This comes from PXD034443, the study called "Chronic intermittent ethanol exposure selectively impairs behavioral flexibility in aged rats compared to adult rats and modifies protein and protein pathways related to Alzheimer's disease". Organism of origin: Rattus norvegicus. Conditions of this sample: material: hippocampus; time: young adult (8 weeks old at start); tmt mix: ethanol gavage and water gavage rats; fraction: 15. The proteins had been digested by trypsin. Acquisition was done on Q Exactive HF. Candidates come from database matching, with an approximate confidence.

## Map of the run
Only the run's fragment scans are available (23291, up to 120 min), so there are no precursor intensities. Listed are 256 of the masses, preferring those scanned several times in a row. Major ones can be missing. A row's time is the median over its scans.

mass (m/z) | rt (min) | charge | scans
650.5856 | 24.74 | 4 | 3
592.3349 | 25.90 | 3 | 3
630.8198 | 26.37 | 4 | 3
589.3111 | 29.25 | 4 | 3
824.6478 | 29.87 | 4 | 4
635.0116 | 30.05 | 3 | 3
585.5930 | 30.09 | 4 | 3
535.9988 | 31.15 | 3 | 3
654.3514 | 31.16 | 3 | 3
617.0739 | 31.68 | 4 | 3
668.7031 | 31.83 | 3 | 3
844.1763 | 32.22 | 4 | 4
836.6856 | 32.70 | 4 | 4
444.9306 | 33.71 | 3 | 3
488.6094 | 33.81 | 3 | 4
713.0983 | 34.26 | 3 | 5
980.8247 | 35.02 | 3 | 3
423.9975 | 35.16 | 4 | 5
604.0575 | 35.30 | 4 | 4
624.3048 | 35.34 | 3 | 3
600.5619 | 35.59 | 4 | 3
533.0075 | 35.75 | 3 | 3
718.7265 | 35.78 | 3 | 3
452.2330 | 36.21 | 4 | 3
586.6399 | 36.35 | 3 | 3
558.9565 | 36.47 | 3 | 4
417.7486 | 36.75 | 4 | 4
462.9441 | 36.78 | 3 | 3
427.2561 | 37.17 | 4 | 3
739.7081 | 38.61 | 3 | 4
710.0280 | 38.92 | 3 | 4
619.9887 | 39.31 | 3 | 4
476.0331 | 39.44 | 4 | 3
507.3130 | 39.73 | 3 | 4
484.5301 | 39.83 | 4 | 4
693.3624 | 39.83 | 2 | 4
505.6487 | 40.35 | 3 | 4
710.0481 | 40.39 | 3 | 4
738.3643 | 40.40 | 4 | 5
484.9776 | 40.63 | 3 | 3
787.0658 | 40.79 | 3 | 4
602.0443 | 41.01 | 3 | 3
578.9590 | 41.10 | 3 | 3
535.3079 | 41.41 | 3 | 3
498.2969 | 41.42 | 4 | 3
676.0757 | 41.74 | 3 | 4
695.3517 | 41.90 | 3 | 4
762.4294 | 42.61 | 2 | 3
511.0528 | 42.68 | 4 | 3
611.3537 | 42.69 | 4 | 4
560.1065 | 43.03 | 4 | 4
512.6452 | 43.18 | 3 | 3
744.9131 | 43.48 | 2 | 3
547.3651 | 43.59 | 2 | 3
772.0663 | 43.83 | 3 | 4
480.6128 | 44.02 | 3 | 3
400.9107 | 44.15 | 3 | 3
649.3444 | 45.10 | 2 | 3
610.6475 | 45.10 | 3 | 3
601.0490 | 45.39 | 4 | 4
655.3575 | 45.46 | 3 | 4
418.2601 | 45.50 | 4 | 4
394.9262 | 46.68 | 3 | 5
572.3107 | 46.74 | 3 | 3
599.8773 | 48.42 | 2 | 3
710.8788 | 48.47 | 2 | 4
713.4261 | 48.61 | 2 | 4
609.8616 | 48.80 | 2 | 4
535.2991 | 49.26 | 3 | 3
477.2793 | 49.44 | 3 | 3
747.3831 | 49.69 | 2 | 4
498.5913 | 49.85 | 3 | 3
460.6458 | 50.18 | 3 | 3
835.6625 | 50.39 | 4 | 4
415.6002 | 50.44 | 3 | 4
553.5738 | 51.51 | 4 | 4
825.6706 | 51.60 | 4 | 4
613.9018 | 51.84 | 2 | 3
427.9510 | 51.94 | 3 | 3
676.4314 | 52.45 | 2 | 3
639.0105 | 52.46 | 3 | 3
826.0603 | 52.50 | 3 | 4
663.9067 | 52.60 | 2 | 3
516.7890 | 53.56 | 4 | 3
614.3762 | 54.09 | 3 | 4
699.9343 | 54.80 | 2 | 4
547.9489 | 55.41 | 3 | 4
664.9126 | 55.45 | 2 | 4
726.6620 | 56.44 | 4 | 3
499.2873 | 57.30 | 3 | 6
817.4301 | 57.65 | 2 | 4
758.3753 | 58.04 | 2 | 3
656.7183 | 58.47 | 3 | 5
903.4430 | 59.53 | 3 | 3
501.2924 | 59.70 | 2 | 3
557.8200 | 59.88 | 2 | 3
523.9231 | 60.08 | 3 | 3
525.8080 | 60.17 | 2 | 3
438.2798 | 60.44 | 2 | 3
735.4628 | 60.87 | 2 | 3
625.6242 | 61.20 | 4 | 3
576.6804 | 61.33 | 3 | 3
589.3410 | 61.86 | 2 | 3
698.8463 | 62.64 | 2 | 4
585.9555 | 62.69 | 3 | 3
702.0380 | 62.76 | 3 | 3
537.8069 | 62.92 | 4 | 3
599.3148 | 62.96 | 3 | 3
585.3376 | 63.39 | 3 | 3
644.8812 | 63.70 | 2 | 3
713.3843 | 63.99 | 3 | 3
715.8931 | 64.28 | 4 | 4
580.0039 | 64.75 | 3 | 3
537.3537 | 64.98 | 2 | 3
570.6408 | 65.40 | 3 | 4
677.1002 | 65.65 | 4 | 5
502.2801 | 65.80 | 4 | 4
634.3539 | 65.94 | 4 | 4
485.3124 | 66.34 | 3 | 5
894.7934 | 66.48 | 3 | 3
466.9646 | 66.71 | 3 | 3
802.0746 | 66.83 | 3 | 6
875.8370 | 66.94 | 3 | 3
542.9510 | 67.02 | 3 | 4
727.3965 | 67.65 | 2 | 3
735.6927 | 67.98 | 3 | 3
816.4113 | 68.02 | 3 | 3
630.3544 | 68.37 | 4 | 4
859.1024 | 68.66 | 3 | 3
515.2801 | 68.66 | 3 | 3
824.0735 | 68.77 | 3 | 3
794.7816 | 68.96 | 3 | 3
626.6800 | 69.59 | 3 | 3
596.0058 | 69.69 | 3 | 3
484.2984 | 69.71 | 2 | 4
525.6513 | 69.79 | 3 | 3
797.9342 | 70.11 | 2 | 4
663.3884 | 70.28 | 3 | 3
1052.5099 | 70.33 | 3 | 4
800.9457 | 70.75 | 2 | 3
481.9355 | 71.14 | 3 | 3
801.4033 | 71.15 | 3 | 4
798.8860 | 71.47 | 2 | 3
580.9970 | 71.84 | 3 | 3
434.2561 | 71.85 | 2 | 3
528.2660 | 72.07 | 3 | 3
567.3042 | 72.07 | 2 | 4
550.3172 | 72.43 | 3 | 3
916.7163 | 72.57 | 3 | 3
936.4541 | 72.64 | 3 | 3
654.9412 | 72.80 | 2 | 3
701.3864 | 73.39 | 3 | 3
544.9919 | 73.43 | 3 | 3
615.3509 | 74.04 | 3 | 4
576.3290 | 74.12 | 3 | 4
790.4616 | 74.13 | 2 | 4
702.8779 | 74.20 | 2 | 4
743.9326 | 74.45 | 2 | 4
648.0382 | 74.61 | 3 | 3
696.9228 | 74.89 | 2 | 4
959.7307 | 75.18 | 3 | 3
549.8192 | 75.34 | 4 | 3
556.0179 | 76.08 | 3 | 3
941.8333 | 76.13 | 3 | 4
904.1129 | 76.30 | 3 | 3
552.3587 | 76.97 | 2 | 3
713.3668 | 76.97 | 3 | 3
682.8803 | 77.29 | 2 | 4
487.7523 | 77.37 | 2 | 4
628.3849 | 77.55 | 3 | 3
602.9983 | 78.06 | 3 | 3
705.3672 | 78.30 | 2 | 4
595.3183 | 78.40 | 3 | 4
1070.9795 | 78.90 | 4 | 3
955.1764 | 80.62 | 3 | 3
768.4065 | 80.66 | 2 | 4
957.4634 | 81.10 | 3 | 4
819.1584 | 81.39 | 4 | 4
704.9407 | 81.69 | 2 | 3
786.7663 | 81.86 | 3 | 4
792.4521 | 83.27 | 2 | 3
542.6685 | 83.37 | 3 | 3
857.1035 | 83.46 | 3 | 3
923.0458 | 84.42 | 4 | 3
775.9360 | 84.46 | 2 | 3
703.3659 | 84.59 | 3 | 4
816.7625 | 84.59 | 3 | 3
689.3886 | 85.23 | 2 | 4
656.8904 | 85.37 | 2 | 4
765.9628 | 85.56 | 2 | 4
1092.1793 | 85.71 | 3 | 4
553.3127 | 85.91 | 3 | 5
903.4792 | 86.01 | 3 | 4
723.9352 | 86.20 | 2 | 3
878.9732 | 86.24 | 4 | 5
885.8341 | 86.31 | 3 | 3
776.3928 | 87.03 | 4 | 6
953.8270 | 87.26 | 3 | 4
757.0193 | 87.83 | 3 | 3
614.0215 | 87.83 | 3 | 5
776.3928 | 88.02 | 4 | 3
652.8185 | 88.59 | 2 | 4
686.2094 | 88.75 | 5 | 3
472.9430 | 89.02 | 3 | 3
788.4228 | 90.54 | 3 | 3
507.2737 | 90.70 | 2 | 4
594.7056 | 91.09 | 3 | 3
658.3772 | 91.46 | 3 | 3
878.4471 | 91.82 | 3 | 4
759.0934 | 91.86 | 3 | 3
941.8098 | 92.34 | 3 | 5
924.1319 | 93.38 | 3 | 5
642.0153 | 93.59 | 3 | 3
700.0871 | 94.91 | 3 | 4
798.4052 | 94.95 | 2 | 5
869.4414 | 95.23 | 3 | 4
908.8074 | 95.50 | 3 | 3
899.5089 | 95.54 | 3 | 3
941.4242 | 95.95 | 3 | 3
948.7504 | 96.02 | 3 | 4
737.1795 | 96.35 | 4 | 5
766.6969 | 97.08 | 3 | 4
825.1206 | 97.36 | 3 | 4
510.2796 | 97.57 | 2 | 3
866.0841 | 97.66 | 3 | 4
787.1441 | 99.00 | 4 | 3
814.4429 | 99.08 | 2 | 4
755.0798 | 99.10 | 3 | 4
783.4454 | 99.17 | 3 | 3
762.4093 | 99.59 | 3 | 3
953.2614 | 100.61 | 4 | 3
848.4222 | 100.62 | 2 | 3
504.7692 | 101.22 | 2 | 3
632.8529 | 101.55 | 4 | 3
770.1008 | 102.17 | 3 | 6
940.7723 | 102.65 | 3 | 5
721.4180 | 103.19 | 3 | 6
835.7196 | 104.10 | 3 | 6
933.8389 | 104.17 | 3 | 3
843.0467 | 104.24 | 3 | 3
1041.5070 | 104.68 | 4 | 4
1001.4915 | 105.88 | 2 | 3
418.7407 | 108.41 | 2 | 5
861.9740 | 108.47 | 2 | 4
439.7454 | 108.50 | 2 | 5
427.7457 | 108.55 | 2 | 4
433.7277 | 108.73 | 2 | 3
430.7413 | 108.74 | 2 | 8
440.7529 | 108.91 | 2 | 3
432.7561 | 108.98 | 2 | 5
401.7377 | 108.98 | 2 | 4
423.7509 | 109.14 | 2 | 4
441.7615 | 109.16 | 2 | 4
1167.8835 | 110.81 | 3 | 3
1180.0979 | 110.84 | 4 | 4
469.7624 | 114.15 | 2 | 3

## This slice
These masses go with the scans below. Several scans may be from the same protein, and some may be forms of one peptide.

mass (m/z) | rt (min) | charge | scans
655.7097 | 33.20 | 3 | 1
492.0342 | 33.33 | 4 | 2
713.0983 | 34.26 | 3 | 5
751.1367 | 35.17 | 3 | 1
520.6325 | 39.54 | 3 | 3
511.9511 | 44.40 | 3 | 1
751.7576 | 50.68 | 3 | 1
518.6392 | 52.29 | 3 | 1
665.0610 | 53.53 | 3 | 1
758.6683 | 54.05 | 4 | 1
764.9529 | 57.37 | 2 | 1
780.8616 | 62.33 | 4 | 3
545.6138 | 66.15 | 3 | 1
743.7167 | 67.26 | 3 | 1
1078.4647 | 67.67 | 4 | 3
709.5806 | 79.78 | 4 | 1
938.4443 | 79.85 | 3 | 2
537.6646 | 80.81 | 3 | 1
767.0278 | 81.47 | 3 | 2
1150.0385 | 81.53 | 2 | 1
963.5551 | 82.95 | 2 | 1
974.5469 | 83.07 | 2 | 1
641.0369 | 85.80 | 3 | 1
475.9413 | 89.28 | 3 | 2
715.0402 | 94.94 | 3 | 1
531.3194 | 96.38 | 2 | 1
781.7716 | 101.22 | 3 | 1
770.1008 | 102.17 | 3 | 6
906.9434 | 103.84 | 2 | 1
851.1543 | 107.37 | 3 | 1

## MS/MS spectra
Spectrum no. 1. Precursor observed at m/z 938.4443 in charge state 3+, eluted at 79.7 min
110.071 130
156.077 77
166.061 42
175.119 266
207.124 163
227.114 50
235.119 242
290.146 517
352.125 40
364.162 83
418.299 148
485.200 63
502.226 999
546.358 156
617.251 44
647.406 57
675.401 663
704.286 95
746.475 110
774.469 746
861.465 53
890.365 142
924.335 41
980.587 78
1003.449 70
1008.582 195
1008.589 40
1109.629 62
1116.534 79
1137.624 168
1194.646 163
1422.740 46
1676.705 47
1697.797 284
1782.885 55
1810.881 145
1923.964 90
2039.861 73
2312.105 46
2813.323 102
Peptide call: (+304.21)-LQEVPHEGPMC(+57.02)DLLWSDPDDR, probability 0.99
Source protein: Serine/threonine-protein phosphatase 2A catalytic subunit alpha isoform (Ppp2ca, P63331) (or a close relative)
Matched peaks: y1 (175.119); y2 (290.146); y4 (502.226); y5 (617.251); y6 (704.286); y7 (890.365); y8 (1003.449); y9 (1116.534); y14 (1676.705); y17 (2039.861); b1 (418.299); b2 (546.358); b3 (675.401); b4 (774.469); b6 (1008.582); b7 (1137.624); b8 (1194.646); b10 (1422.740); b12 (1697.797); b13 (1810.881); b14 (1923.964); b17 (2312.105); y4-17 (485.200); a3 (647.406); a4 (746.475); a6 (980.587); a7 (1109.629); a13 (1782.885); precursor (2813.323); int. PH-28 (207.124); int. PH (235.119); int. PHE (364.162); H immonium (110.071)

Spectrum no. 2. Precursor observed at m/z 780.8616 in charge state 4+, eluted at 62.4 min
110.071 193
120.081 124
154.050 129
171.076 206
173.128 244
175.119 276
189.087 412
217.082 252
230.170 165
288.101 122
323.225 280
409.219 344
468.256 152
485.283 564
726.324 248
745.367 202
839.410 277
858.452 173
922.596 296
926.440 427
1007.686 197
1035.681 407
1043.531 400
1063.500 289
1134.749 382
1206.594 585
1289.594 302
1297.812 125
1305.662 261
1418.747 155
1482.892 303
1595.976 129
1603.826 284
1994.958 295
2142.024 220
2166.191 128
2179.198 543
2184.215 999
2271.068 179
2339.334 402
Peptide call: (+304.21)-SEQSSMSIEFGQESPEHSLAMDFSR, probability 0.90
Source protein: Microtubule-associated protein 1B (Map1b, P15205)
Matched peaks: y1 (175.119); y3 (409.219); y6 (726.324); y7 (839.410); y8 (926.440); y9 (1063.500); y11 (1289.594); H immonium (110.071); F immonium (120.081)

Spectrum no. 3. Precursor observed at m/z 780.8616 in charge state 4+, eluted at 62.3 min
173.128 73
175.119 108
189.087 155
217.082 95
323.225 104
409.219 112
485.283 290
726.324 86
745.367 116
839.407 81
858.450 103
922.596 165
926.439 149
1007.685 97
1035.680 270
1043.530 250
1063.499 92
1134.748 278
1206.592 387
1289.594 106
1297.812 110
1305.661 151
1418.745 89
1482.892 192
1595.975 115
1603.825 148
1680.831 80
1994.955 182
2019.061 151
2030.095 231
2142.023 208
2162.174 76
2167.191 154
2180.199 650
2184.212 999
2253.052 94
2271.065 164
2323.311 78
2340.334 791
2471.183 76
The same precursor as scan 2 and at about the same time. The peaks in common include scan 2's y1, y3, y6, y7, y8, y9 and y11.
Peptide call: (+304.21)-SEQSSMSIEFGQESPEHSLAMDFSR, probability 0.90
Source protein: Microtubule-associated protein 1B (Map1b, P15205)
Matched peaks: y1 (175.119); y3 (409.219); y6 (726.324); y7 (839.407); y8 (926.439); y9 (1063.499); y11 (1289.594)

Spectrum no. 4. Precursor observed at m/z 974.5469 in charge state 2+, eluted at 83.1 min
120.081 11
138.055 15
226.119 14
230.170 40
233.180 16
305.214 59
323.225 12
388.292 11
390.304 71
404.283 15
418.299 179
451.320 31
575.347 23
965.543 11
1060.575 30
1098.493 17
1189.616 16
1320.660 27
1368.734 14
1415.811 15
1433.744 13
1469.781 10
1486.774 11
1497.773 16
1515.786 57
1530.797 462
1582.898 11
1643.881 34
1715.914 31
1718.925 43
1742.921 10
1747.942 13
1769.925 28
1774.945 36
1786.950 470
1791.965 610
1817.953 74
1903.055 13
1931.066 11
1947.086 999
Peptide call: (+304.21)-LPLMEC(+57.02)VQVTK(+304.21) + a sodium ion in place of a proton (+21.982 Da) (site open), probability 0.90
Source protein: ATP-dependent 6-phosphofructokinase, liver type (Pfkl, P30835) (or a close relative)
Matched peaks: y1 (451.320); y7 (1189.616); y8 (1320.660); y9 (1433.744); y10 (1530.797); b1 (418.299); b10 (1497.773); a1 (390.304); a10 (1469.781); precursor-18(2+) (965.543); whole tag (305.214)

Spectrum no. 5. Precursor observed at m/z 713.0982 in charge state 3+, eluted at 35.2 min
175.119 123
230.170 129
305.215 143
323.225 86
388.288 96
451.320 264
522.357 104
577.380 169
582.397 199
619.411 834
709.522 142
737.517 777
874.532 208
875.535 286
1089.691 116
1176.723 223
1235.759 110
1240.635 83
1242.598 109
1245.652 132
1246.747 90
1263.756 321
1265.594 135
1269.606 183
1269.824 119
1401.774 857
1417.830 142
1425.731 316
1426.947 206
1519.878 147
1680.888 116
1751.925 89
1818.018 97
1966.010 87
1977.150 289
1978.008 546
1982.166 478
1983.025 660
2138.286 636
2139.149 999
Peptide call: (+304.21)-K(+304.21)PPSASSPGTPAK(+304.21), probability 0.99
Source protein: Golgi reassembly-stacking protein 1 (Gorasp1, O35254)
Matched peaks: y1 (451.320); y2 (522.357); y3 (619.411); y6 (874.532); b1 (737.517); b5 (1089.691); b6 (1176.723); b7 (1263.756); b9 (1417.830); a1 (709.522); a7 (1235.759); whole tag (305.215)

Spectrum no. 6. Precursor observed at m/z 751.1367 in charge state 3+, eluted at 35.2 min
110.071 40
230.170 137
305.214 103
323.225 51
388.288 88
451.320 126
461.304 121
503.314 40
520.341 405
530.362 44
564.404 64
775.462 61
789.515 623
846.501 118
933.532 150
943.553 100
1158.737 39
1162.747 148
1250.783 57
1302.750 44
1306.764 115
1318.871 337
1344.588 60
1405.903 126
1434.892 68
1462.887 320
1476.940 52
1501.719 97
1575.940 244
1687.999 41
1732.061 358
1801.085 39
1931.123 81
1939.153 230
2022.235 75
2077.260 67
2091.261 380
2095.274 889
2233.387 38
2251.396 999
Peptide call: SK(+304.21)PSAASPK(+304.21)PGALK(+304.21), probability 0.99
Source protein: Microtubule-associated protein 1B (Map1b, P15205)
Matched peaks: y1 (451.320); y2 (564.404); y5 (789.515); y7 (1318.871); y8 (1405.903); y9 (1476.940); y12 (1732.061); b2 (520.341); b5 (775.462); b6 (846.501); b7 (933.532); b9 (1462.887); b12 (1687.999); b13 (1801.085); b2-17 (503.314); a9 (1434.892); precursor (2251.396); whole tag (305.214)

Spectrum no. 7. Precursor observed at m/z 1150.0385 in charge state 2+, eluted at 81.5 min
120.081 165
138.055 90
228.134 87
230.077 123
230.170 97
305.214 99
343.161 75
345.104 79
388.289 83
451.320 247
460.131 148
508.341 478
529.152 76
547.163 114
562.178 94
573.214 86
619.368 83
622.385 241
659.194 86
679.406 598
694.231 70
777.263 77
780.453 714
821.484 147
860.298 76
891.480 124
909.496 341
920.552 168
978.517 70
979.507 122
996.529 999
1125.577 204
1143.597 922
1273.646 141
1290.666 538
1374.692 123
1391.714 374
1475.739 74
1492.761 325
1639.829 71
Peptide call: INDDDSFTTFFSETGNGK(+304.21), probability 0.99
Source protein: Tubulin alpha-8 chain (Tuba8, Q6AY56)
Matched peaks: y1 (451.320); y2 (508.341); y3 (622.385); y4 (679.406); y5 (780.453); y6 (909.496); y7 (996.529); y8 (1143.597); y9 (1290.666); y10 (1391.714); y11 (1492.761); y12 (1639.829); b2 (228.134); b3 (343.161); b5 (573.214); y6-18 (891.480); y7-18 (978.517); y7-17 (979.507); y8-18 (1125.577); y9-17 (1273.646); y10-17 (1374.692); y11-17 (1475.739); int. ND (230.077); int. NDD (345.104); int. NDDD (460.131); F immonium (120.081); whole tag (305.214)

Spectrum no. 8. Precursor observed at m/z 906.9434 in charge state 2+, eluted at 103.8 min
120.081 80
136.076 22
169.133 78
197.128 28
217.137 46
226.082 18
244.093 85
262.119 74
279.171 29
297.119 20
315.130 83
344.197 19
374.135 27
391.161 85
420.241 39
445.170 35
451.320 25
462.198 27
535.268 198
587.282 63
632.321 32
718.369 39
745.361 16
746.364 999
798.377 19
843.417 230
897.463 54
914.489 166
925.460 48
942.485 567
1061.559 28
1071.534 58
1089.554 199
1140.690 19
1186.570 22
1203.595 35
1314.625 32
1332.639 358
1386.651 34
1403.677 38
Peptide call: (+304.21)-DDPNPVFNEAMIF, probability 0.99
Source protein: Synaptotagmin-12 (Syt12, P97610)
Matched peaks: y2 (279.171); b1 (420.241); b2 (535.268); b3 (632.321); b4 (746.364); b5 (843.417); b6 (942.485); b7 (1089.554); b8 (1203.595); b9 (1332.639); b10 (1403.677); b6-17 (925.460); b7-18 (1071.534); b8-17 (1186.570); b9-18 (1314.625); b10-17 (1386.651); a4 (718.369); a6 (914.489); a7 (1061.559); int. PV-28 (169.133); int. PV (197.128); int. NE-18 (226.082); int. NE (244.093); int. FN (262.119); int. NEA-18 (297.119); int. NEA (315.130); int. PVF (344.197); int. FNE (391.161); int. FNEA (462.198); int. PVFNE (587.282); F immonium (120.081)

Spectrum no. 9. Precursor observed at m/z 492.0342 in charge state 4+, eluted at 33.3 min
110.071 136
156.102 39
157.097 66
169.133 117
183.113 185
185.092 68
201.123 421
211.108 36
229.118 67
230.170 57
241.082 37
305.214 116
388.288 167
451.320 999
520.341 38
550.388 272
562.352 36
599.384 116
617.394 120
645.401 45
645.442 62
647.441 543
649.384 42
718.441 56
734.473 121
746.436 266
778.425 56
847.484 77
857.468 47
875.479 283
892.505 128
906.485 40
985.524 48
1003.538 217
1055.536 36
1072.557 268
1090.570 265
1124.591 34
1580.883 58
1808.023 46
Peptide call: EVPSK(+304.21)EEQSPVK(+304.21), probability 0.90
Source protein: Microtubule-associated protein 1B (Map1b, P15205)
Matched peaks: y1 (451.320); y2 (550.388); y3 (647.441); y4 (734.473); b2 (229.118); b2-18 (211.108); a2 (201.123); int. PS-28 (157.097); int. PS (185.092); int. SK(+304.21) (520.341); int. K(+304.21)E (562.352); int. PSK(+304.21)-18 (599.384); int. PSK(+304.21) (617.394); int. SK(+304.21)E (649.384); int. PSK(+304.21)E (746.436); int. SK(+304.21)EE (778.425); int. PSK(+304.21)EE (875.479); int. PSK(+304.21)EEQ (1003.538); whole tag (305.214)

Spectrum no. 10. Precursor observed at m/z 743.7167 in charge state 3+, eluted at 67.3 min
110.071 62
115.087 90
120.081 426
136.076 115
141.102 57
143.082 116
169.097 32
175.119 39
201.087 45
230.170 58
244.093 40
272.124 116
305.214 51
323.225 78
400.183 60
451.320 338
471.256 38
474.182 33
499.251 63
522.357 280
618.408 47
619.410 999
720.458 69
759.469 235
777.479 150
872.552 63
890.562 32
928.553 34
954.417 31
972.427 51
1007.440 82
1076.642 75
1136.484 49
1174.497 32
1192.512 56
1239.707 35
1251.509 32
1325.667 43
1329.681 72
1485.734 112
Peptide call: AAEAGVTEDQYGFLGTPAK(+304.21), probability 0.99
Source protein: Microtubule-associated protein 1B (Map1b, P15205)
Matched peaks: y1 (451.320); y2 (522.357); y3 (619.410); y4 (720.458); y5 (777.479); y6 (890.562); b2 (143.082); b3 (272.124); b5 (400.183); b6 (499.251); b10 (972.427); b12 (1192.512); y5-18 (759.469); y6-18 (872.552); y8-18 (1076.642); y9-18 (1239.707); b10-18 (954.417); b12-18 (1174.497); a2 (115.087); a6 (471.256); int. PA-28 (141.102); int. PA (169.097); int. AE (201.087); int. DQ (244.093); int. TEDQ (474.182); F immonium (120.081); Y immonium (136.076); whole tag (305.214)

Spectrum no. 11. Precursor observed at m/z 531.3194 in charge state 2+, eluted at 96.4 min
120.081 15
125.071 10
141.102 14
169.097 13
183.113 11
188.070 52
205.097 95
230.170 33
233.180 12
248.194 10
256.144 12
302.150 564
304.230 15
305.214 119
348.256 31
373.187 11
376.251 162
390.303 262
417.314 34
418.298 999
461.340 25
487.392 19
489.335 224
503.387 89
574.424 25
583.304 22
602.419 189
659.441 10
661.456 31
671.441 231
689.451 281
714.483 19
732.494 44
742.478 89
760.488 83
Peptide call: (+304.21)-AILSAPW, probability 0.90 or (+304.21)-ALLSAPW, probability 0.10
Source protein: Beta-hexosaminidase subunit alpha (Hexa, Q641X3) (or a close relative)
Matched peaks under the best match: y1 (205.097); y2 (302.150); y3 (373.187); b1 (376.251); b2 (489.335); b3 (602.419); b4 (689.451); b5 (760.488); b4-18 (671.441); b5-18 (742.478); a1 (348.256); a2 (461.340); a3 (574.424); a4 (661.456); a5 (732.494); int. AP-28 (141.102); int. AP (169.097); whole tag (305.214)

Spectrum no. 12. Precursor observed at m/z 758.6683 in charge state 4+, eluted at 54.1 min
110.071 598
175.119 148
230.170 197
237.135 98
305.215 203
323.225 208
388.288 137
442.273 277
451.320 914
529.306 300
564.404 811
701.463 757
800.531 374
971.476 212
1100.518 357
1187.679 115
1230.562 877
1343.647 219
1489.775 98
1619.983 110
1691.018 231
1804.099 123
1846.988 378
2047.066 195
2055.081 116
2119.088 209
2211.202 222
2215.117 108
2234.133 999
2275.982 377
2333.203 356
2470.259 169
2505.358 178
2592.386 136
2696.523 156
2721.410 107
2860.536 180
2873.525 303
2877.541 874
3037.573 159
Peptide call: (+304.21)-HSPTEDEEIAK(+304.21)AEADVHIK(+304.21), probability 0.90
Source protein: Microtubule-associated protein 1B (Map1b, P15205)
Matched peaks: y1 (451.320); y2 (564.404); y3 (701.463); y4 (800.531); b1 (442.273); b2 (529.306); b6 (971.476); b7 (1100.518); b15-17 (2215.117); H immonium (110.071); whole tag (305.215)

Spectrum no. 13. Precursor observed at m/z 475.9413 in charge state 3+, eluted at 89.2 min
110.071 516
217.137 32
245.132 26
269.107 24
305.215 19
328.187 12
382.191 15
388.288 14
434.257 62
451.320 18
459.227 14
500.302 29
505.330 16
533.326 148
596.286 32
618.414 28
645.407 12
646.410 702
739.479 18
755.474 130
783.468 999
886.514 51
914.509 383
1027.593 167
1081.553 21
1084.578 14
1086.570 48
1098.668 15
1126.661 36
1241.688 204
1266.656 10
Peptide call: unidentified

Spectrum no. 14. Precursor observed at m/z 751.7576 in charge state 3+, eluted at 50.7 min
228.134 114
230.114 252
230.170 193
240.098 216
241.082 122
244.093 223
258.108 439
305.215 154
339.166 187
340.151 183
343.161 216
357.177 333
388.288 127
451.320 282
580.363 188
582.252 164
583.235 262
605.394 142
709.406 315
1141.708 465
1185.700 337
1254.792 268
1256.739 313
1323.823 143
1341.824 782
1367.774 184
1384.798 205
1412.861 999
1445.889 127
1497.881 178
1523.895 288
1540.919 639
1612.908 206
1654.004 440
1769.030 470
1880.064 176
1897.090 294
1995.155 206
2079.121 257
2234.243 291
Peptide call: QEVQDLQASLK(+304.21)EEK(+304.21), probability 0.99
Source protein: Early endosome antigen 1 (Eea1, A0A8I6AIN6)
Matched peaks: y1 (451.320); y2 (580.363); y3 (709.406); y4 (1141.708); y5 (1254.792); y6 (1341.824); y7 (1412.861); y8 (1540.919); y9 (1654.004); y10 (1769.030); y11 (1897.090); b2 (258.108); b3 (357.177); y6-18 (1323.823); y8-17 (1523.895); y11-17 (1880.064); b2-18 (240.098); b2-17 (241.082); b3-18 (339.166); b3-17 (340.151); b5-18 (582.252); b5-17 (583.235); a2 (230.114); int. VQ (228.134); int. QD (244.093); int. VQD (343.161); whole tag (305.215)

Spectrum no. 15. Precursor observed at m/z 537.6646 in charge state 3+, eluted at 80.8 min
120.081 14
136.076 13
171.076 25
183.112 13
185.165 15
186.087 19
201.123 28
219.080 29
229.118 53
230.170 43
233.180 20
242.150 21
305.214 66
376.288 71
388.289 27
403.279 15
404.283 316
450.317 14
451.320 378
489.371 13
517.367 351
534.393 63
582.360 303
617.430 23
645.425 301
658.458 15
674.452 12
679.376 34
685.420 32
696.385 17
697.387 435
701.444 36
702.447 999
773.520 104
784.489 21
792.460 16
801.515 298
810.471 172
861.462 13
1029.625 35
Peptide call: (+304.21)-VLQGVIDMK(+304.21), probability 0.99
Source protein: Armadillo repeat-containing protein 8 (Armc8, F1M943)
Matched peaks: y1 (451.320); y2 (582.360); y3 (697.387); y4 (810.471); b1 (404.283); b2 (517.367); b3 (645.425); b4 (702.447); b5 (801.515); b7 (1029.625); y3-18 (679.376); y4-18 (792.460); b4-17 (685.420); b5-17 (784.489); a1 (376.288); a2 (489.371); a3 (617.430); a4 (674.452); a5 (773.520); int. QG (186.087); int. ID-28 (201.123); int. ID (229.118); int. LQ (242.150); whole tag (305.214)

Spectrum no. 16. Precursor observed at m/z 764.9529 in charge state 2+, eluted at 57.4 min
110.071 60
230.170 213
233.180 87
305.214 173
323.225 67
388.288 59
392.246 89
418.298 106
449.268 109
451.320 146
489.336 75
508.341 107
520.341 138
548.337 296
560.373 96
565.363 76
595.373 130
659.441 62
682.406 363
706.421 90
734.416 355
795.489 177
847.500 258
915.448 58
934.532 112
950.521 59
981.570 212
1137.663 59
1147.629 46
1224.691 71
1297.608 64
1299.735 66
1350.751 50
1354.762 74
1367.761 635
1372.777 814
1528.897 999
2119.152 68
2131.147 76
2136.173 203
Peptide call: (+304.21)-SGVWISSGK(+304.21), probability 0.99
Source protein: Tectonin beta-propeller repeat containing 2 (Tecpr2, A0ABK0LI88)
Matched peaks: y1 (451.320); y2 (508.341); y3 (595.373); y4 (682.406); y5 (795.489); y6 (981.570); y8 (1137.663); b1 (392.246); b2 (449.268); b3 (548.337); b4 (734.416); b5 (847.500); b6 (934.532); a3 (520.341); a4 (706.421); precursor (1528.897); whole tag (305.214)

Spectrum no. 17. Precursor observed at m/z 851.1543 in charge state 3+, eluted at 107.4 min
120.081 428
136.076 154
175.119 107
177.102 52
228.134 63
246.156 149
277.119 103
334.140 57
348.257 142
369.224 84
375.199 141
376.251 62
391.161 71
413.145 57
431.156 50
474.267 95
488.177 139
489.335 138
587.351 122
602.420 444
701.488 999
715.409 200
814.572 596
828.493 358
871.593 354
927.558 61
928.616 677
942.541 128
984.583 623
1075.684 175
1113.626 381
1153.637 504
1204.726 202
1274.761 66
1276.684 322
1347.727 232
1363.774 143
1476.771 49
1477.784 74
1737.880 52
Peptide call: (+304.21)-ALLVIGGFEAYEGVLQLVEAR, probability 0.99
Source protein: ATP-dependent 6-phosphofructokinase, liver type (Pfkl, P30835)
Matched peaks: y1 (175.119); y2 (246.156); y3 (375.199); y4 (474.267); y5 (587.351); y6 (715.409); y7 (828.493); y8 (927.558); y9 (984.583); y10 (1113.626); y11 (1276.684); y12 (1347.727); y13 (1476.771); y16 (1737.880); b1 (376.251); b2 (489.335); b3 (602.420); b4 (701.488); b5 (814.572); b6 (871.593); b7 (928.616); b8 (1075.684); b9 (1204.726); a1 (348.257); int. IGG (228.134); int. FE (277.119); int. GFE (334.140); int. GGFE (391.161); F immonium (120.081); Y immonium (136.076); y13+i (1477.784)

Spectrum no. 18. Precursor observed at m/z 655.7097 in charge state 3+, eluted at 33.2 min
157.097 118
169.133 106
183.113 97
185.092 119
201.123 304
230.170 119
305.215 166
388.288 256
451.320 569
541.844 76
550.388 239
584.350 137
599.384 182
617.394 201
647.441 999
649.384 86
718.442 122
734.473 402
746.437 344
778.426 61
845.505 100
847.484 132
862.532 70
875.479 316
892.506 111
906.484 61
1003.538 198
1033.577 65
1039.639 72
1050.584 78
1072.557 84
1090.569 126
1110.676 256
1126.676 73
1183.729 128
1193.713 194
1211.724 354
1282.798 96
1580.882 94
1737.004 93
The same neutral mass as scan 9, in a different charge state and at about the same time. Recurring here: that scan's y1, y2, y3 and y4.
Peptide call: EVPSK(+304.21)EEQSPVK(+304.21), probability 0.99
Source protein: Microtubule-associated protein 1B (Map1b, P15205)
Matched peaks: y1 (451.320); y2 (550.388); y3 (647.441); y4 (734.473); y5 (862.532); y10 (1737.004); b5 (845.505); a2 (201.123); int. PSK(+304.21)-18 (599.384); int. PSK(+304.21) (617.394); int. SK(+304.21)E (649.384); int. PSK(+304.21)E (746.437); int. SK(+304.21)EE (778.426); int. PSK(+304.21)EE (875.479); int. PSK(+304.21)EEQ (1003.538); whole tag (305.215)

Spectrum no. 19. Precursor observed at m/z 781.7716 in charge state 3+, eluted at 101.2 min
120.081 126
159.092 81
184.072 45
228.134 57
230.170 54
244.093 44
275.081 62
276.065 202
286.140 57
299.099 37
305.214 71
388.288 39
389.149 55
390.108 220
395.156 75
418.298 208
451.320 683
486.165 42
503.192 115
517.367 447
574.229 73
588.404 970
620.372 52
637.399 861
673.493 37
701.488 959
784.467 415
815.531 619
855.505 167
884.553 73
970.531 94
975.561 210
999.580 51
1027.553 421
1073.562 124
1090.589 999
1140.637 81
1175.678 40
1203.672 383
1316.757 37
Peptide call: (+304.21)-LVALNC(+57.02)DLIGDAFWK(+304.21), probability 0.99
Source protein: Probable tRNA(His) guanylyltransferase (Thg1l, Q5M965)
Matched peaks: y1 (451.320); y2 (637.399); y3 (784.467); y4 (855.505); y5 (970.531); y6 (1027.553); y7 (1140.637); b1 (418.298); b2 (517.367); b3 (588.404); b4 (701.488); b5 (815.531); b6 (975.561); b7 (1090.589); b8 (1203.672); b9 (1316.757); y2-17 (620.372); b7-17 (1073.562); a4 (673.493); a8 (1175.678); int. LN (228.134); int. GDA (244.093); int. NC(+57.02) (275.081); int. C(+57.02)D (276.065); int. IGD (286.140); int. C(+57.02)DL (389.149); int. NC(+57.02)D (390.108); int. LNC(+57.02)D (503.192); F immonium (120.081); W immonium (159.092); whole tag (305.214)

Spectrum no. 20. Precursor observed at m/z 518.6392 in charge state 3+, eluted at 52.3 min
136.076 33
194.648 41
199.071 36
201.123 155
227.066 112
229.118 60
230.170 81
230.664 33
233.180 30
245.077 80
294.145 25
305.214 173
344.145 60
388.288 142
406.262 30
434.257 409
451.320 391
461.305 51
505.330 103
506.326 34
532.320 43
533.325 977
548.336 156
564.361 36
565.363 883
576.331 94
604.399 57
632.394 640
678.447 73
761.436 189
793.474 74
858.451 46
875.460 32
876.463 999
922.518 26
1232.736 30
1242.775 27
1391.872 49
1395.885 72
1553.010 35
Peptide call: (+304.21)-EVVEDINK(+304.21), probability 0.99
Source protein: BAG family molecular chaperone regulator 5 (Bag5, Q5QJC9)
Matched peaks: y1 (451.320); y2 (565.363); y3 (678.447); y4 (793.474); y5 (922.518); b1 (434.257); b2 (533.325); b3 (632.394); b4 (761.436); b5 (876.463); y2-17 (548.336); b5-18 (858.451); a1 (406.262); a2 (505.330); a3 (604.399); int. VE-28 (201.123); int. ED-18 (227.066); int. VE (229.118); int. ED (245.077); int. VED (344.145); whole tag (305.214)

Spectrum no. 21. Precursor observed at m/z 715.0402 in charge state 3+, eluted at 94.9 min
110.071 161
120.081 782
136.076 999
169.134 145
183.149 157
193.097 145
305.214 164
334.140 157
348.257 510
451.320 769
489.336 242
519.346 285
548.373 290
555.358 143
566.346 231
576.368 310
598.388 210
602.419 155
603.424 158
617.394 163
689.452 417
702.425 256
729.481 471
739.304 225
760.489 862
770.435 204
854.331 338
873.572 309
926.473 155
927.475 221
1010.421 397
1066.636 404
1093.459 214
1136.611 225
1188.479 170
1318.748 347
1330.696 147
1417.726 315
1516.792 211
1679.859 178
Peptide call: (+304.21)-GTLIALLM(+15.99)GVDSSETC(+57.02)R, probability 0.90
Source protein: BAG family molecular chaperone regulator 5 (Bag5, Q5QJC9)
Matched peaks: y6 (739.304); y7 (854.331); y9 (1010.421); b3 (576.368); b4 (689.452); b5 (760.489); b6 (873.572); y10-64 (1093.459); a3 (548.373); whole tag (305.214)

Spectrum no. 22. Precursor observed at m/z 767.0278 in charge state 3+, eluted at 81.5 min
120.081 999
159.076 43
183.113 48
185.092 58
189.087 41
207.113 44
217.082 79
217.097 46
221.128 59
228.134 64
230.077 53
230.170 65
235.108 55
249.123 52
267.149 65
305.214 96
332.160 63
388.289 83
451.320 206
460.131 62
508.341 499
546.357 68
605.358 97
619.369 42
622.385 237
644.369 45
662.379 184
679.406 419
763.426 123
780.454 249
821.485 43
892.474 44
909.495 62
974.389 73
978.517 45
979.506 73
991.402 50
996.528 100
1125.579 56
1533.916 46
Same neutral mass as scan 7, in a different charge state and at about the same time. Shared peaks include scan 7's b2, y1, y2, y3, y4, y5, y6 and y7.
Peptide call: INDDDSFTTFFSETGNGK(+304.21), probability 0.90
Source protein: Tubulin alpha-8 chain (Tuba8, Q6AY56)
Matched peaks: y1 (451.320); y2 (508.341); y3 (622.385); y4 (679.406); y5 (780.454); y6 (909.495); y7 (996.528); b2 (228.134); y3-17 (605.358); y4-17 (662.379); y5-17 (763.426); y6-17 (892.474); y7-18 (978.517); y7-17 (979.506); y8-18 (1125.579); b9-18 (991.402); int. TG (159.076); int. SE-28 (189.087); int. SF-28 (207.113); int. SE (217.082); int. SF-18 (217.097); int. FT-28 (221.128); int. ND (230.077); int. SF (235.108); int. FT (249.123); int. NDDD (460.131); F immonium (120.081); whole tag (305.214)

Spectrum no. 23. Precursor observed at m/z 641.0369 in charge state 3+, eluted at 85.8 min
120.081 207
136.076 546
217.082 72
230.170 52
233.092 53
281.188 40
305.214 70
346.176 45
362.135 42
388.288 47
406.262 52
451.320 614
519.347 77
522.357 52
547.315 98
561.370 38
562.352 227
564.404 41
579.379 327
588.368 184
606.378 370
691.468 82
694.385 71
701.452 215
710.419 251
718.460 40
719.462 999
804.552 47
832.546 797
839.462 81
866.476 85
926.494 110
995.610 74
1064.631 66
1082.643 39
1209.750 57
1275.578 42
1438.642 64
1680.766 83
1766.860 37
Peptide call: (+304.21)-TLSLLYSEMQK(+304.21), probability 0.99
Source protein: Osteoclastogenesis associated transmembrane protein 1 (Ostm1, Q4QQU9)
Matched peaks: y1 (451.320); y2 (579.379); y3 (710.419); y4 (839.462); y5 (926.494); b1 (406.262); b2 (519.347); b3 (606.378); b4 (719.462); b5 (832.546); b6 (995.610); b7 (1082.643); y2-18 (561.370); y2-17 (562.352); b3-18 (588.368); b4-18 (701.452); b7-18 (1064.631); a4 (691.468); a5 (804.552); int. SE (217.082); Y immonium (136.076); whole tag (305.214)

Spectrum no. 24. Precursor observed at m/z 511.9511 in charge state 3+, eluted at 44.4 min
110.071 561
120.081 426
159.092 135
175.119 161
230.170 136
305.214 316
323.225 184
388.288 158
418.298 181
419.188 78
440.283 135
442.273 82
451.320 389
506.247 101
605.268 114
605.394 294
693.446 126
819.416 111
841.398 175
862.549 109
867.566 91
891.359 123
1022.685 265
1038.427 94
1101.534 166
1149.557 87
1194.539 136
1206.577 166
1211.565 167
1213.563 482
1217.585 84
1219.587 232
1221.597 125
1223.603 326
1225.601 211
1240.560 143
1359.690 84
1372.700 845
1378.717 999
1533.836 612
Peptide call: unknown

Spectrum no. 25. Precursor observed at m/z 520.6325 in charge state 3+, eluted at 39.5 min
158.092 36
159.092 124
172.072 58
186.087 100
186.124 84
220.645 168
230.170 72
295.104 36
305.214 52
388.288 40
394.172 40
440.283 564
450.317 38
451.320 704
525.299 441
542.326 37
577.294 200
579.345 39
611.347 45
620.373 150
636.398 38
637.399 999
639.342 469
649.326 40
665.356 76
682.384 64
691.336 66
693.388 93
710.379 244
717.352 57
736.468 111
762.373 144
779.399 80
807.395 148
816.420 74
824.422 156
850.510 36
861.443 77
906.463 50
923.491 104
Peptide call: (+304.21)-YGNANVWK(+304.21), probability 0.99
Source protein: Serine/threonine-protein phosphatase 2A catalytic subunit alpha isoform (Ppp2ca, P63331) (or a close relative)
Matched peaks: y1 (451.320); y2 (637.399); y3 (736.468); y4 (850.510); b2 (525.299); b3 (639.342); b4 (710.379); b5 (824.422); b6 (923.491); y2-17 (620.373); b5-17 (807.395); b6-17 (906.463); a1 (440.283); a3 (611.347); a4 (682.384); int. NA-28 (158.092); int. GN (172.072); int. NA (186.087); W immonium (159.092); whole tag (305.214)

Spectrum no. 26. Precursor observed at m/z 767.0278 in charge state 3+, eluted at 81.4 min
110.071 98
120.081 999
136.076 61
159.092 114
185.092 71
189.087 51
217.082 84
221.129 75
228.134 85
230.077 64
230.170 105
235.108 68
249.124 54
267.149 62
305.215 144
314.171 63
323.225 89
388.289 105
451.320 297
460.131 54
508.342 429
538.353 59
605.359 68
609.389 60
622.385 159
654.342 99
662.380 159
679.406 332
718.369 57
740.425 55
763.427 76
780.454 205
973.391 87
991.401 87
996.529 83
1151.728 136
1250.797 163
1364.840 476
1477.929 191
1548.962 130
Same precursor as scan 22 and at about the same time. Shared peaks include scan 22's b2, y1, y2, y3, y4, y5 and y7.
Peptide call: INDDDSFTTFFSETGNGK(+304.21), probability 0.90
Source protein: Tubulin alpha-8 chain (Tuba8, Q6AY56)
Matched peaks: y1 (451.320); y2 (508.342); y3 (622.385); y4 (679.406); y5 (780.454); y7 (996.529); b2 (228.134); y3-17 (605.359); y4-17 (662.380); y5-17 (763.427); b9-18 (991.401); int. SE-28 (189.087); int. SE (217.082); int. FT-28 (221.129); int. ND (230.077); int. SF (235.108); int. FT (249.124); int. NDDD (460.131); F immonium (120.081); whole tag (305.215)

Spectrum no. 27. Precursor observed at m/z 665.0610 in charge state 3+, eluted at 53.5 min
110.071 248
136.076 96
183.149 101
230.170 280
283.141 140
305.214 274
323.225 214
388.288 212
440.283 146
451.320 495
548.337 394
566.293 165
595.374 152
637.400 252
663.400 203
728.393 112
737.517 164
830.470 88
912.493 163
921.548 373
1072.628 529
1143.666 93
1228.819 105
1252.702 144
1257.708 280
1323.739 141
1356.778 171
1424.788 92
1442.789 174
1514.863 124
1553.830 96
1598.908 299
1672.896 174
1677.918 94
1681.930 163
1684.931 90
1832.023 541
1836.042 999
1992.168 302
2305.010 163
Relative to scan 25, this peptide measures about 433.29 Da heavier. Shared peaks include scan 25's y1 and y2. Shifted by that mass: scan 25's b3 to 1072.628 (b4 here), b4 to 1143.666 (b5 here), b5 to 1257.708 (b6 here), b6 to 1356.778 (b7 here).
Peptide call: (+304.21)-K(+304.21)YGN(+0.98)ANVWK(+304.21), probability 0.98
Source protein: Serine/threonine-protein phosphatase 2A catalytic subunit alpha isoform (Ppp2ca, P63331) (or a close relative)
Matched peaks: y1 (451.320); y2 (637.400); y5 (921.548); b1 (737.517); b4 (1072.628); b5 (1143.666); b6 (1257.708); b7 (1356.778); Y immonium (136.076); whole tag (305.214)

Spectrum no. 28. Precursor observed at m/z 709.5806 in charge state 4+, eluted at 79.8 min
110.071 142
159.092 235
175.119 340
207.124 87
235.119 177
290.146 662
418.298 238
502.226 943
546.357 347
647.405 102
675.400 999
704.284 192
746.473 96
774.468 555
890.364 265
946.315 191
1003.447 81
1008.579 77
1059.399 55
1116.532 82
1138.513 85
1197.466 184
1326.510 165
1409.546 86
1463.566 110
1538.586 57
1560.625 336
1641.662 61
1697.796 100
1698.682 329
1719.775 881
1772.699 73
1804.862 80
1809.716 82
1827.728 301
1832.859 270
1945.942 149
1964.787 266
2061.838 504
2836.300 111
Against scan 1, the neutral mass is about 21.98 Da heavier. Shared peaks include that scan's b6, y1, y2, y4, y6, y7, y8 and y9. Shifted by that mass: scan 1's b12 to 1719.775, b13 to 1832.859, b14 to 1945.942, y14 to 1698.682, y17 to 2061.838.
Peptide call: (+304.21)-LQEVPHEGPMC(+57.02)DLLWSDPDDR plus a sodium ion in place of a proton (+21.982 Da), site not determined, probability 0.90
Source protein: Serine/threonine-protein phosphatase 2A catalytic subunit alpha isoform (Ppp2ca, P63331) (or a close relative)
Matched peaks: y1 (175.119); y2 (290.146); y4 (502.226); y6 (704.284); y7 (890.364); y8 (1003.447); y9 (1116.532); y13 (1641.662); y14 (1698.682); y15 (1827.728); y16 (1964.787); y17 (2061.838); b1 (418.298); b2 (546.357); b3 (675.400); b4 (774.468); b6 (1008.579); b12 (1719.775); b13 (1832.859); b14 (1945.942); y15-18 (1809.716); a3 (647.405); a4 (746.473); a13 (1804.862); int. PH-28 (207.124); int. PH (235.119); H immonium (110.071); W immonium (159.092)

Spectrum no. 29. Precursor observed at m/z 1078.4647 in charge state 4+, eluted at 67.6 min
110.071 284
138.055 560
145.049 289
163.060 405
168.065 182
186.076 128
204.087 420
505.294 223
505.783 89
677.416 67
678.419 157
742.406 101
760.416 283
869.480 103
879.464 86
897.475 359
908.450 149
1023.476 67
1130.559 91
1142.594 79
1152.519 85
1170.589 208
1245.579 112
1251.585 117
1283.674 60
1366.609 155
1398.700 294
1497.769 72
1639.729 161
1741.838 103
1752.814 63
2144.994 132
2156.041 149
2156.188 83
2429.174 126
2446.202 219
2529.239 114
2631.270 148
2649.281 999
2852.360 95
Peptide call: (+304.21)-AEPGTHLC(+57.02)IDVEDAMN(+1864.63)ITR, probability 0.90
Source protein: Osteoclastogenesis associated transmembrane protein 1 (Ostm1, Q4QQU9)
Matched peaks: b2 (505.294); b5 (760.416); b6 (897.475); b7(2+) (505.783); b8 (1170.589); b9 (1283.674); b10 (1398.700); b11 (1497.769); b13 (1741.838); b5-18 (742.406); b6-18 (879.464); a6 (869.480); a8 (1142.594); HexNAc fragment (138.055); HexNAc-2H2O (168.065); HexNAc-H2O (186.076); HexNAc (204.087); Y0 (2446.202); Y1 (2649.281); Y2 (2852.360); H immonium (110.071)

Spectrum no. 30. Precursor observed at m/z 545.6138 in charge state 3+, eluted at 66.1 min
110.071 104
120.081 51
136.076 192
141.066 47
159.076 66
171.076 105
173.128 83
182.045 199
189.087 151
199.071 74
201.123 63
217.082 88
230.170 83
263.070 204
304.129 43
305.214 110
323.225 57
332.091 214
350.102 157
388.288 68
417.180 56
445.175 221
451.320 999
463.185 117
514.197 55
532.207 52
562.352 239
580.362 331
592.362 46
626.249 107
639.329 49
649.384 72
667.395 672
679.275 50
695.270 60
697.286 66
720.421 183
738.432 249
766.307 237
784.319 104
Peptide call: DM(+15.99)SLYASLASEK(+304.21), probability 0.99
Source protein: Microtubule-associated protein 1B (Map1b, P15205)
Matched peaks: y1 (451.320); y2 (580.362); y3 (667.395); y4 (738.432); b2 (263.070); b3 (350.102); b4 (463.185); b5 (626.249); b6 (697.286); b7 (784.319); y2-18 (562.352); y3-18 (649.384); y4-18 (720.421); b2-64 (199.071); b3-18 (332.091); b4-18 (445.175); b6-18 (679.275); b7-18 (766.307); int. AS-18 (141.066); int. AS (159.076); int. SL-28 (173.128); int. SE-28 (189.087); int. SL (201.123); int. SE (217.082); Y immonium (136.076); whole tag (305.214)

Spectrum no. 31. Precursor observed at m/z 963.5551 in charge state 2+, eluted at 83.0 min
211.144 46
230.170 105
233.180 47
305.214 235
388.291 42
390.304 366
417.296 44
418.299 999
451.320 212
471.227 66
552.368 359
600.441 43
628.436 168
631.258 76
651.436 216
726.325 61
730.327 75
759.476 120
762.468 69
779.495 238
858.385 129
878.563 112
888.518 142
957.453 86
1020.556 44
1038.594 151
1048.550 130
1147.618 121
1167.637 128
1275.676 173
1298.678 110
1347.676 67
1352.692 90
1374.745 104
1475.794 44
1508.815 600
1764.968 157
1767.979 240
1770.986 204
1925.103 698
Against scan 4, this peptide measures about 21.98 Da lighter. Shared peaks include that scan's b1 and y1. Shifted by that mass: scan 4's b10 to 1475.794, y7 to 1167.637, y8 to 1298.678, y10 to 1508.815.
Peptide call: (+304.21)-LPLMEC(+57.02)VQVTK(+304.21), probability 0.99
Source protein: ATP-dependent 6-phosphofructokinase, liver type (Pfkl, P30835) (or a close relative)
Matched peaks: y1 (451.320); y2 (552.368); y3 (651.436); y4 (779.495); y5 (878.563); y6 (1038.594); y7 (1167.637); y8 (1298.678); y10 (1508.815); b1 (418.299); b3 (628.436); b4 (759.476); b5 (888.518); b6 (1048.550); b7 (1147.618); b8 (1275.676); b9 (1374.745); b10 (1475.794); y4-17 (762.468); a1 (390.304); a3 (600.441); a6 (1020.556); int. PL (211.144); int. PLME (471.227); int. PLMEC(+57.02) (631.258); int. PLMEC(+57.02)V (730.327); whole tag (305.214)

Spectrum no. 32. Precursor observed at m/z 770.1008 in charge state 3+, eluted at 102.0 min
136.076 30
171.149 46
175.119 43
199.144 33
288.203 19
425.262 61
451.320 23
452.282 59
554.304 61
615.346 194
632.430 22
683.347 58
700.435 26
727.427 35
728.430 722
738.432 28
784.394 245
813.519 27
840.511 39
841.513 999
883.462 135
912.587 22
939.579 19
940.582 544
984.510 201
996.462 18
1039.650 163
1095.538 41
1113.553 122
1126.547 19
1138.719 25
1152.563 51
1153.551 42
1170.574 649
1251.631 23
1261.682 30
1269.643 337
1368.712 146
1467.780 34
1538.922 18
Peptide call: (+304.21)-FYLLVVVGETVTEEHLR, probability 0.99
Source protein: Microtubule-associated protein 1B (Map1b, P15205)
Matched peaks: y1 (175.119); y2 (288.203); y3 (425.262); y4 (554.304); y5 (683.347); y6 (784.394); y7 (883.462); y8 (984.510); y9 (1113.553); y10 (1170.574); y11 (1269.643); y12 (1368.712); y13 (1467.780); b1 (452.282); b2 (615.346); b3 (728.430); b4 (841.513); b5 (940.582); b6 (1039.650); b7 (1138.719); y9-18 (1095.538); y10-18 (1152.563); y10-17 (1153.551); y11-18 (1251.631); a3 (700.435); a4 (813.519); a5 (912.587); int. VV-28 (171.149); int. VV (199.144); Y immonium (136.076)

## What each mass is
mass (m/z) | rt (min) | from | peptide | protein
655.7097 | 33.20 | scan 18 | EVPSK(+304.21)EEQSPVK(+304.21) | Map1b
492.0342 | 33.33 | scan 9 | EVPSK(+304.21)EEQSPVK(+304.21) | Map1b
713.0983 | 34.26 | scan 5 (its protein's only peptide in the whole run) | (+304.21)-K(+304.21)PPSASSPGTPAK(+304.21) | Gorasp1 (rests on one peptide)
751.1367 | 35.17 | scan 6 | SK(+304.21)PSAASPK(+304.21)PGALK(+304.21) | Map1b
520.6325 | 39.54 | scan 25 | (+304.21)-YGNANVWK(+304.21) | Ppp2ca (or a close relative)
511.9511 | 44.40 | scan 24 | unknown | -
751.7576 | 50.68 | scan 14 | QEVQDLQASLK(+304.21)EEK(+304.21) | Eea1
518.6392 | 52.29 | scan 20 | (+304.21)-EVVEDINK(+304.21) | Bag5
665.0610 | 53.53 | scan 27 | (+304.21)-K(+304.21)YGN(+0.98)ANVWK(+304.21) | Ppp2ca (or a close relative)
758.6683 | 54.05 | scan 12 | (+304.21)-HSPTEDEEIAK(+304.21)AEADVHIK(+304.21) | Map1b
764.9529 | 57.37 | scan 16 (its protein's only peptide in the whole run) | (+304.21)-SGVWISSGK(+304.21) | Tecpr2 (rests on one peptide)
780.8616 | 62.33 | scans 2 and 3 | (+304.21)-SEQSSMSIEFGQESPEHSLAMDFSR | Map1b
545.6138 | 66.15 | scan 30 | DM(+15.99)SLYASLASEK(+304.21) | Map1b
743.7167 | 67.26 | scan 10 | AAEAGVTEDQYGFLGTPAK(+304.21) | Map1b
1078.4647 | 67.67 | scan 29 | (+304.21)-AEPGTHLC(+57.02)IDVEDAMN(+1864.63)ITR | Ostm1
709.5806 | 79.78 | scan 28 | (+304.21)-LQEVPHEGPMC(+57.02)DLLWSDPDDR, carrying a sodium ion in place of a proton (+21.982 Da) at an undetermined site | Ppp2ca (or a close relative)
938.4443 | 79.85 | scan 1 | (+304.21)-LQEVPHEGPMC(+57.02)DLLWSDPDDR | Ppp2ca (or a close relative)
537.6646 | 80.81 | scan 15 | (+304.21)-VLQGVIDMK(+304.21) | Armc8
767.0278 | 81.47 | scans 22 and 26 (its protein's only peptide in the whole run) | INDDDSFTTFFSETGNGK(+304.21) | Tuba8 (rests on one peptide)
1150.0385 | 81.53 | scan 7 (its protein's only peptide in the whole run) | INDDDSFTTFFSETGNGK(+304.21) | Tuba8 (rests on one peptide)
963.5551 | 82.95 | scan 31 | (+304.21)-LPLMEC(+57.02)VQVTK(+304.21) | Pfkl (or a close relative)
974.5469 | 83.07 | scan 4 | (+304.21)-LPLMEC(+57.02)VQVTK(+304.21) with a sodium ion in place of a proton (+21.982 Da) (unlocalised) | Pfkl (or a close relative)
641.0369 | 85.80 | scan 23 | (+304.21)-TLSLLYSEMQK(+304.21) | Ostm1
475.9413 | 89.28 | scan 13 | unknown | -
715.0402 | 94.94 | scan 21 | (+304.21)-GTLIALLM(+15.99)GVDSSETC(+57.02)R | Bag5
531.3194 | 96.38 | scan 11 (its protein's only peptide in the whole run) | (+304.21)-AILSAPW | Hexa (or a close relative) (rests on one peptide)
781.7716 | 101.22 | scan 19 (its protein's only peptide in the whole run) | (+304.21)-LVALNC(+57.02)DLIGDAFWK(+304.21) | Thg1l (rests on one peptide)
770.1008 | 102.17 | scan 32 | (+304.21)-FYLLVVVGETVTEEHLR | Map1b
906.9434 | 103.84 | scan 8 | (+304.21)-DDPNPVFNEAMIF | Syt12
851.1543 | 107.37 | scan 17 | (+304.21)-ALLVIGGFEAYEGVLQLVEAR | Pfkl

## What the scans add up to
- Scans 1, 25, 27 and 28: 3 peptides of Serine/threonine-protein phosphatase 2A catalytic subunit alpha isoform (Ppp2ca, P63331). These scans cover residues 136-144 and 186-206 of its 309 residues. Each could also come from a close relative.
- Scans 2, 3, 6, 9, 10, 12, 18, 30 and 32: 7 peptides of Microtubule-associated protein 1B (Map1b, P15205). These scans cover residues 37-53, 606-617, 962-980, 1046-1064, 1633-1657, 1751-1762 and 2258-2271 of its 2461 residues.
- Scans 4, 17 and 31: 2 peptides of ATP-dependent 6-phosphofructokinase, liver type (Pfkl, P30835). These scans cover residues 346-356 and 491-511 of its 780 residues. 1 of the peptides could also come from a close relative.
- Scans 20 and 21: 2 peptides of BAG family molecular chaperone regulator 5 (Bag5, Q5QJC9). These scans cover residues 198-214 and 244-251 of its 447 residues.
- Scans 23 and 29: 2 peptides of Osteoclastogenesis associated transmembrane protein 1 (Ostm1, Q4QQU9). These scans cover residues 234-244 and 252-270 of its 338 residues.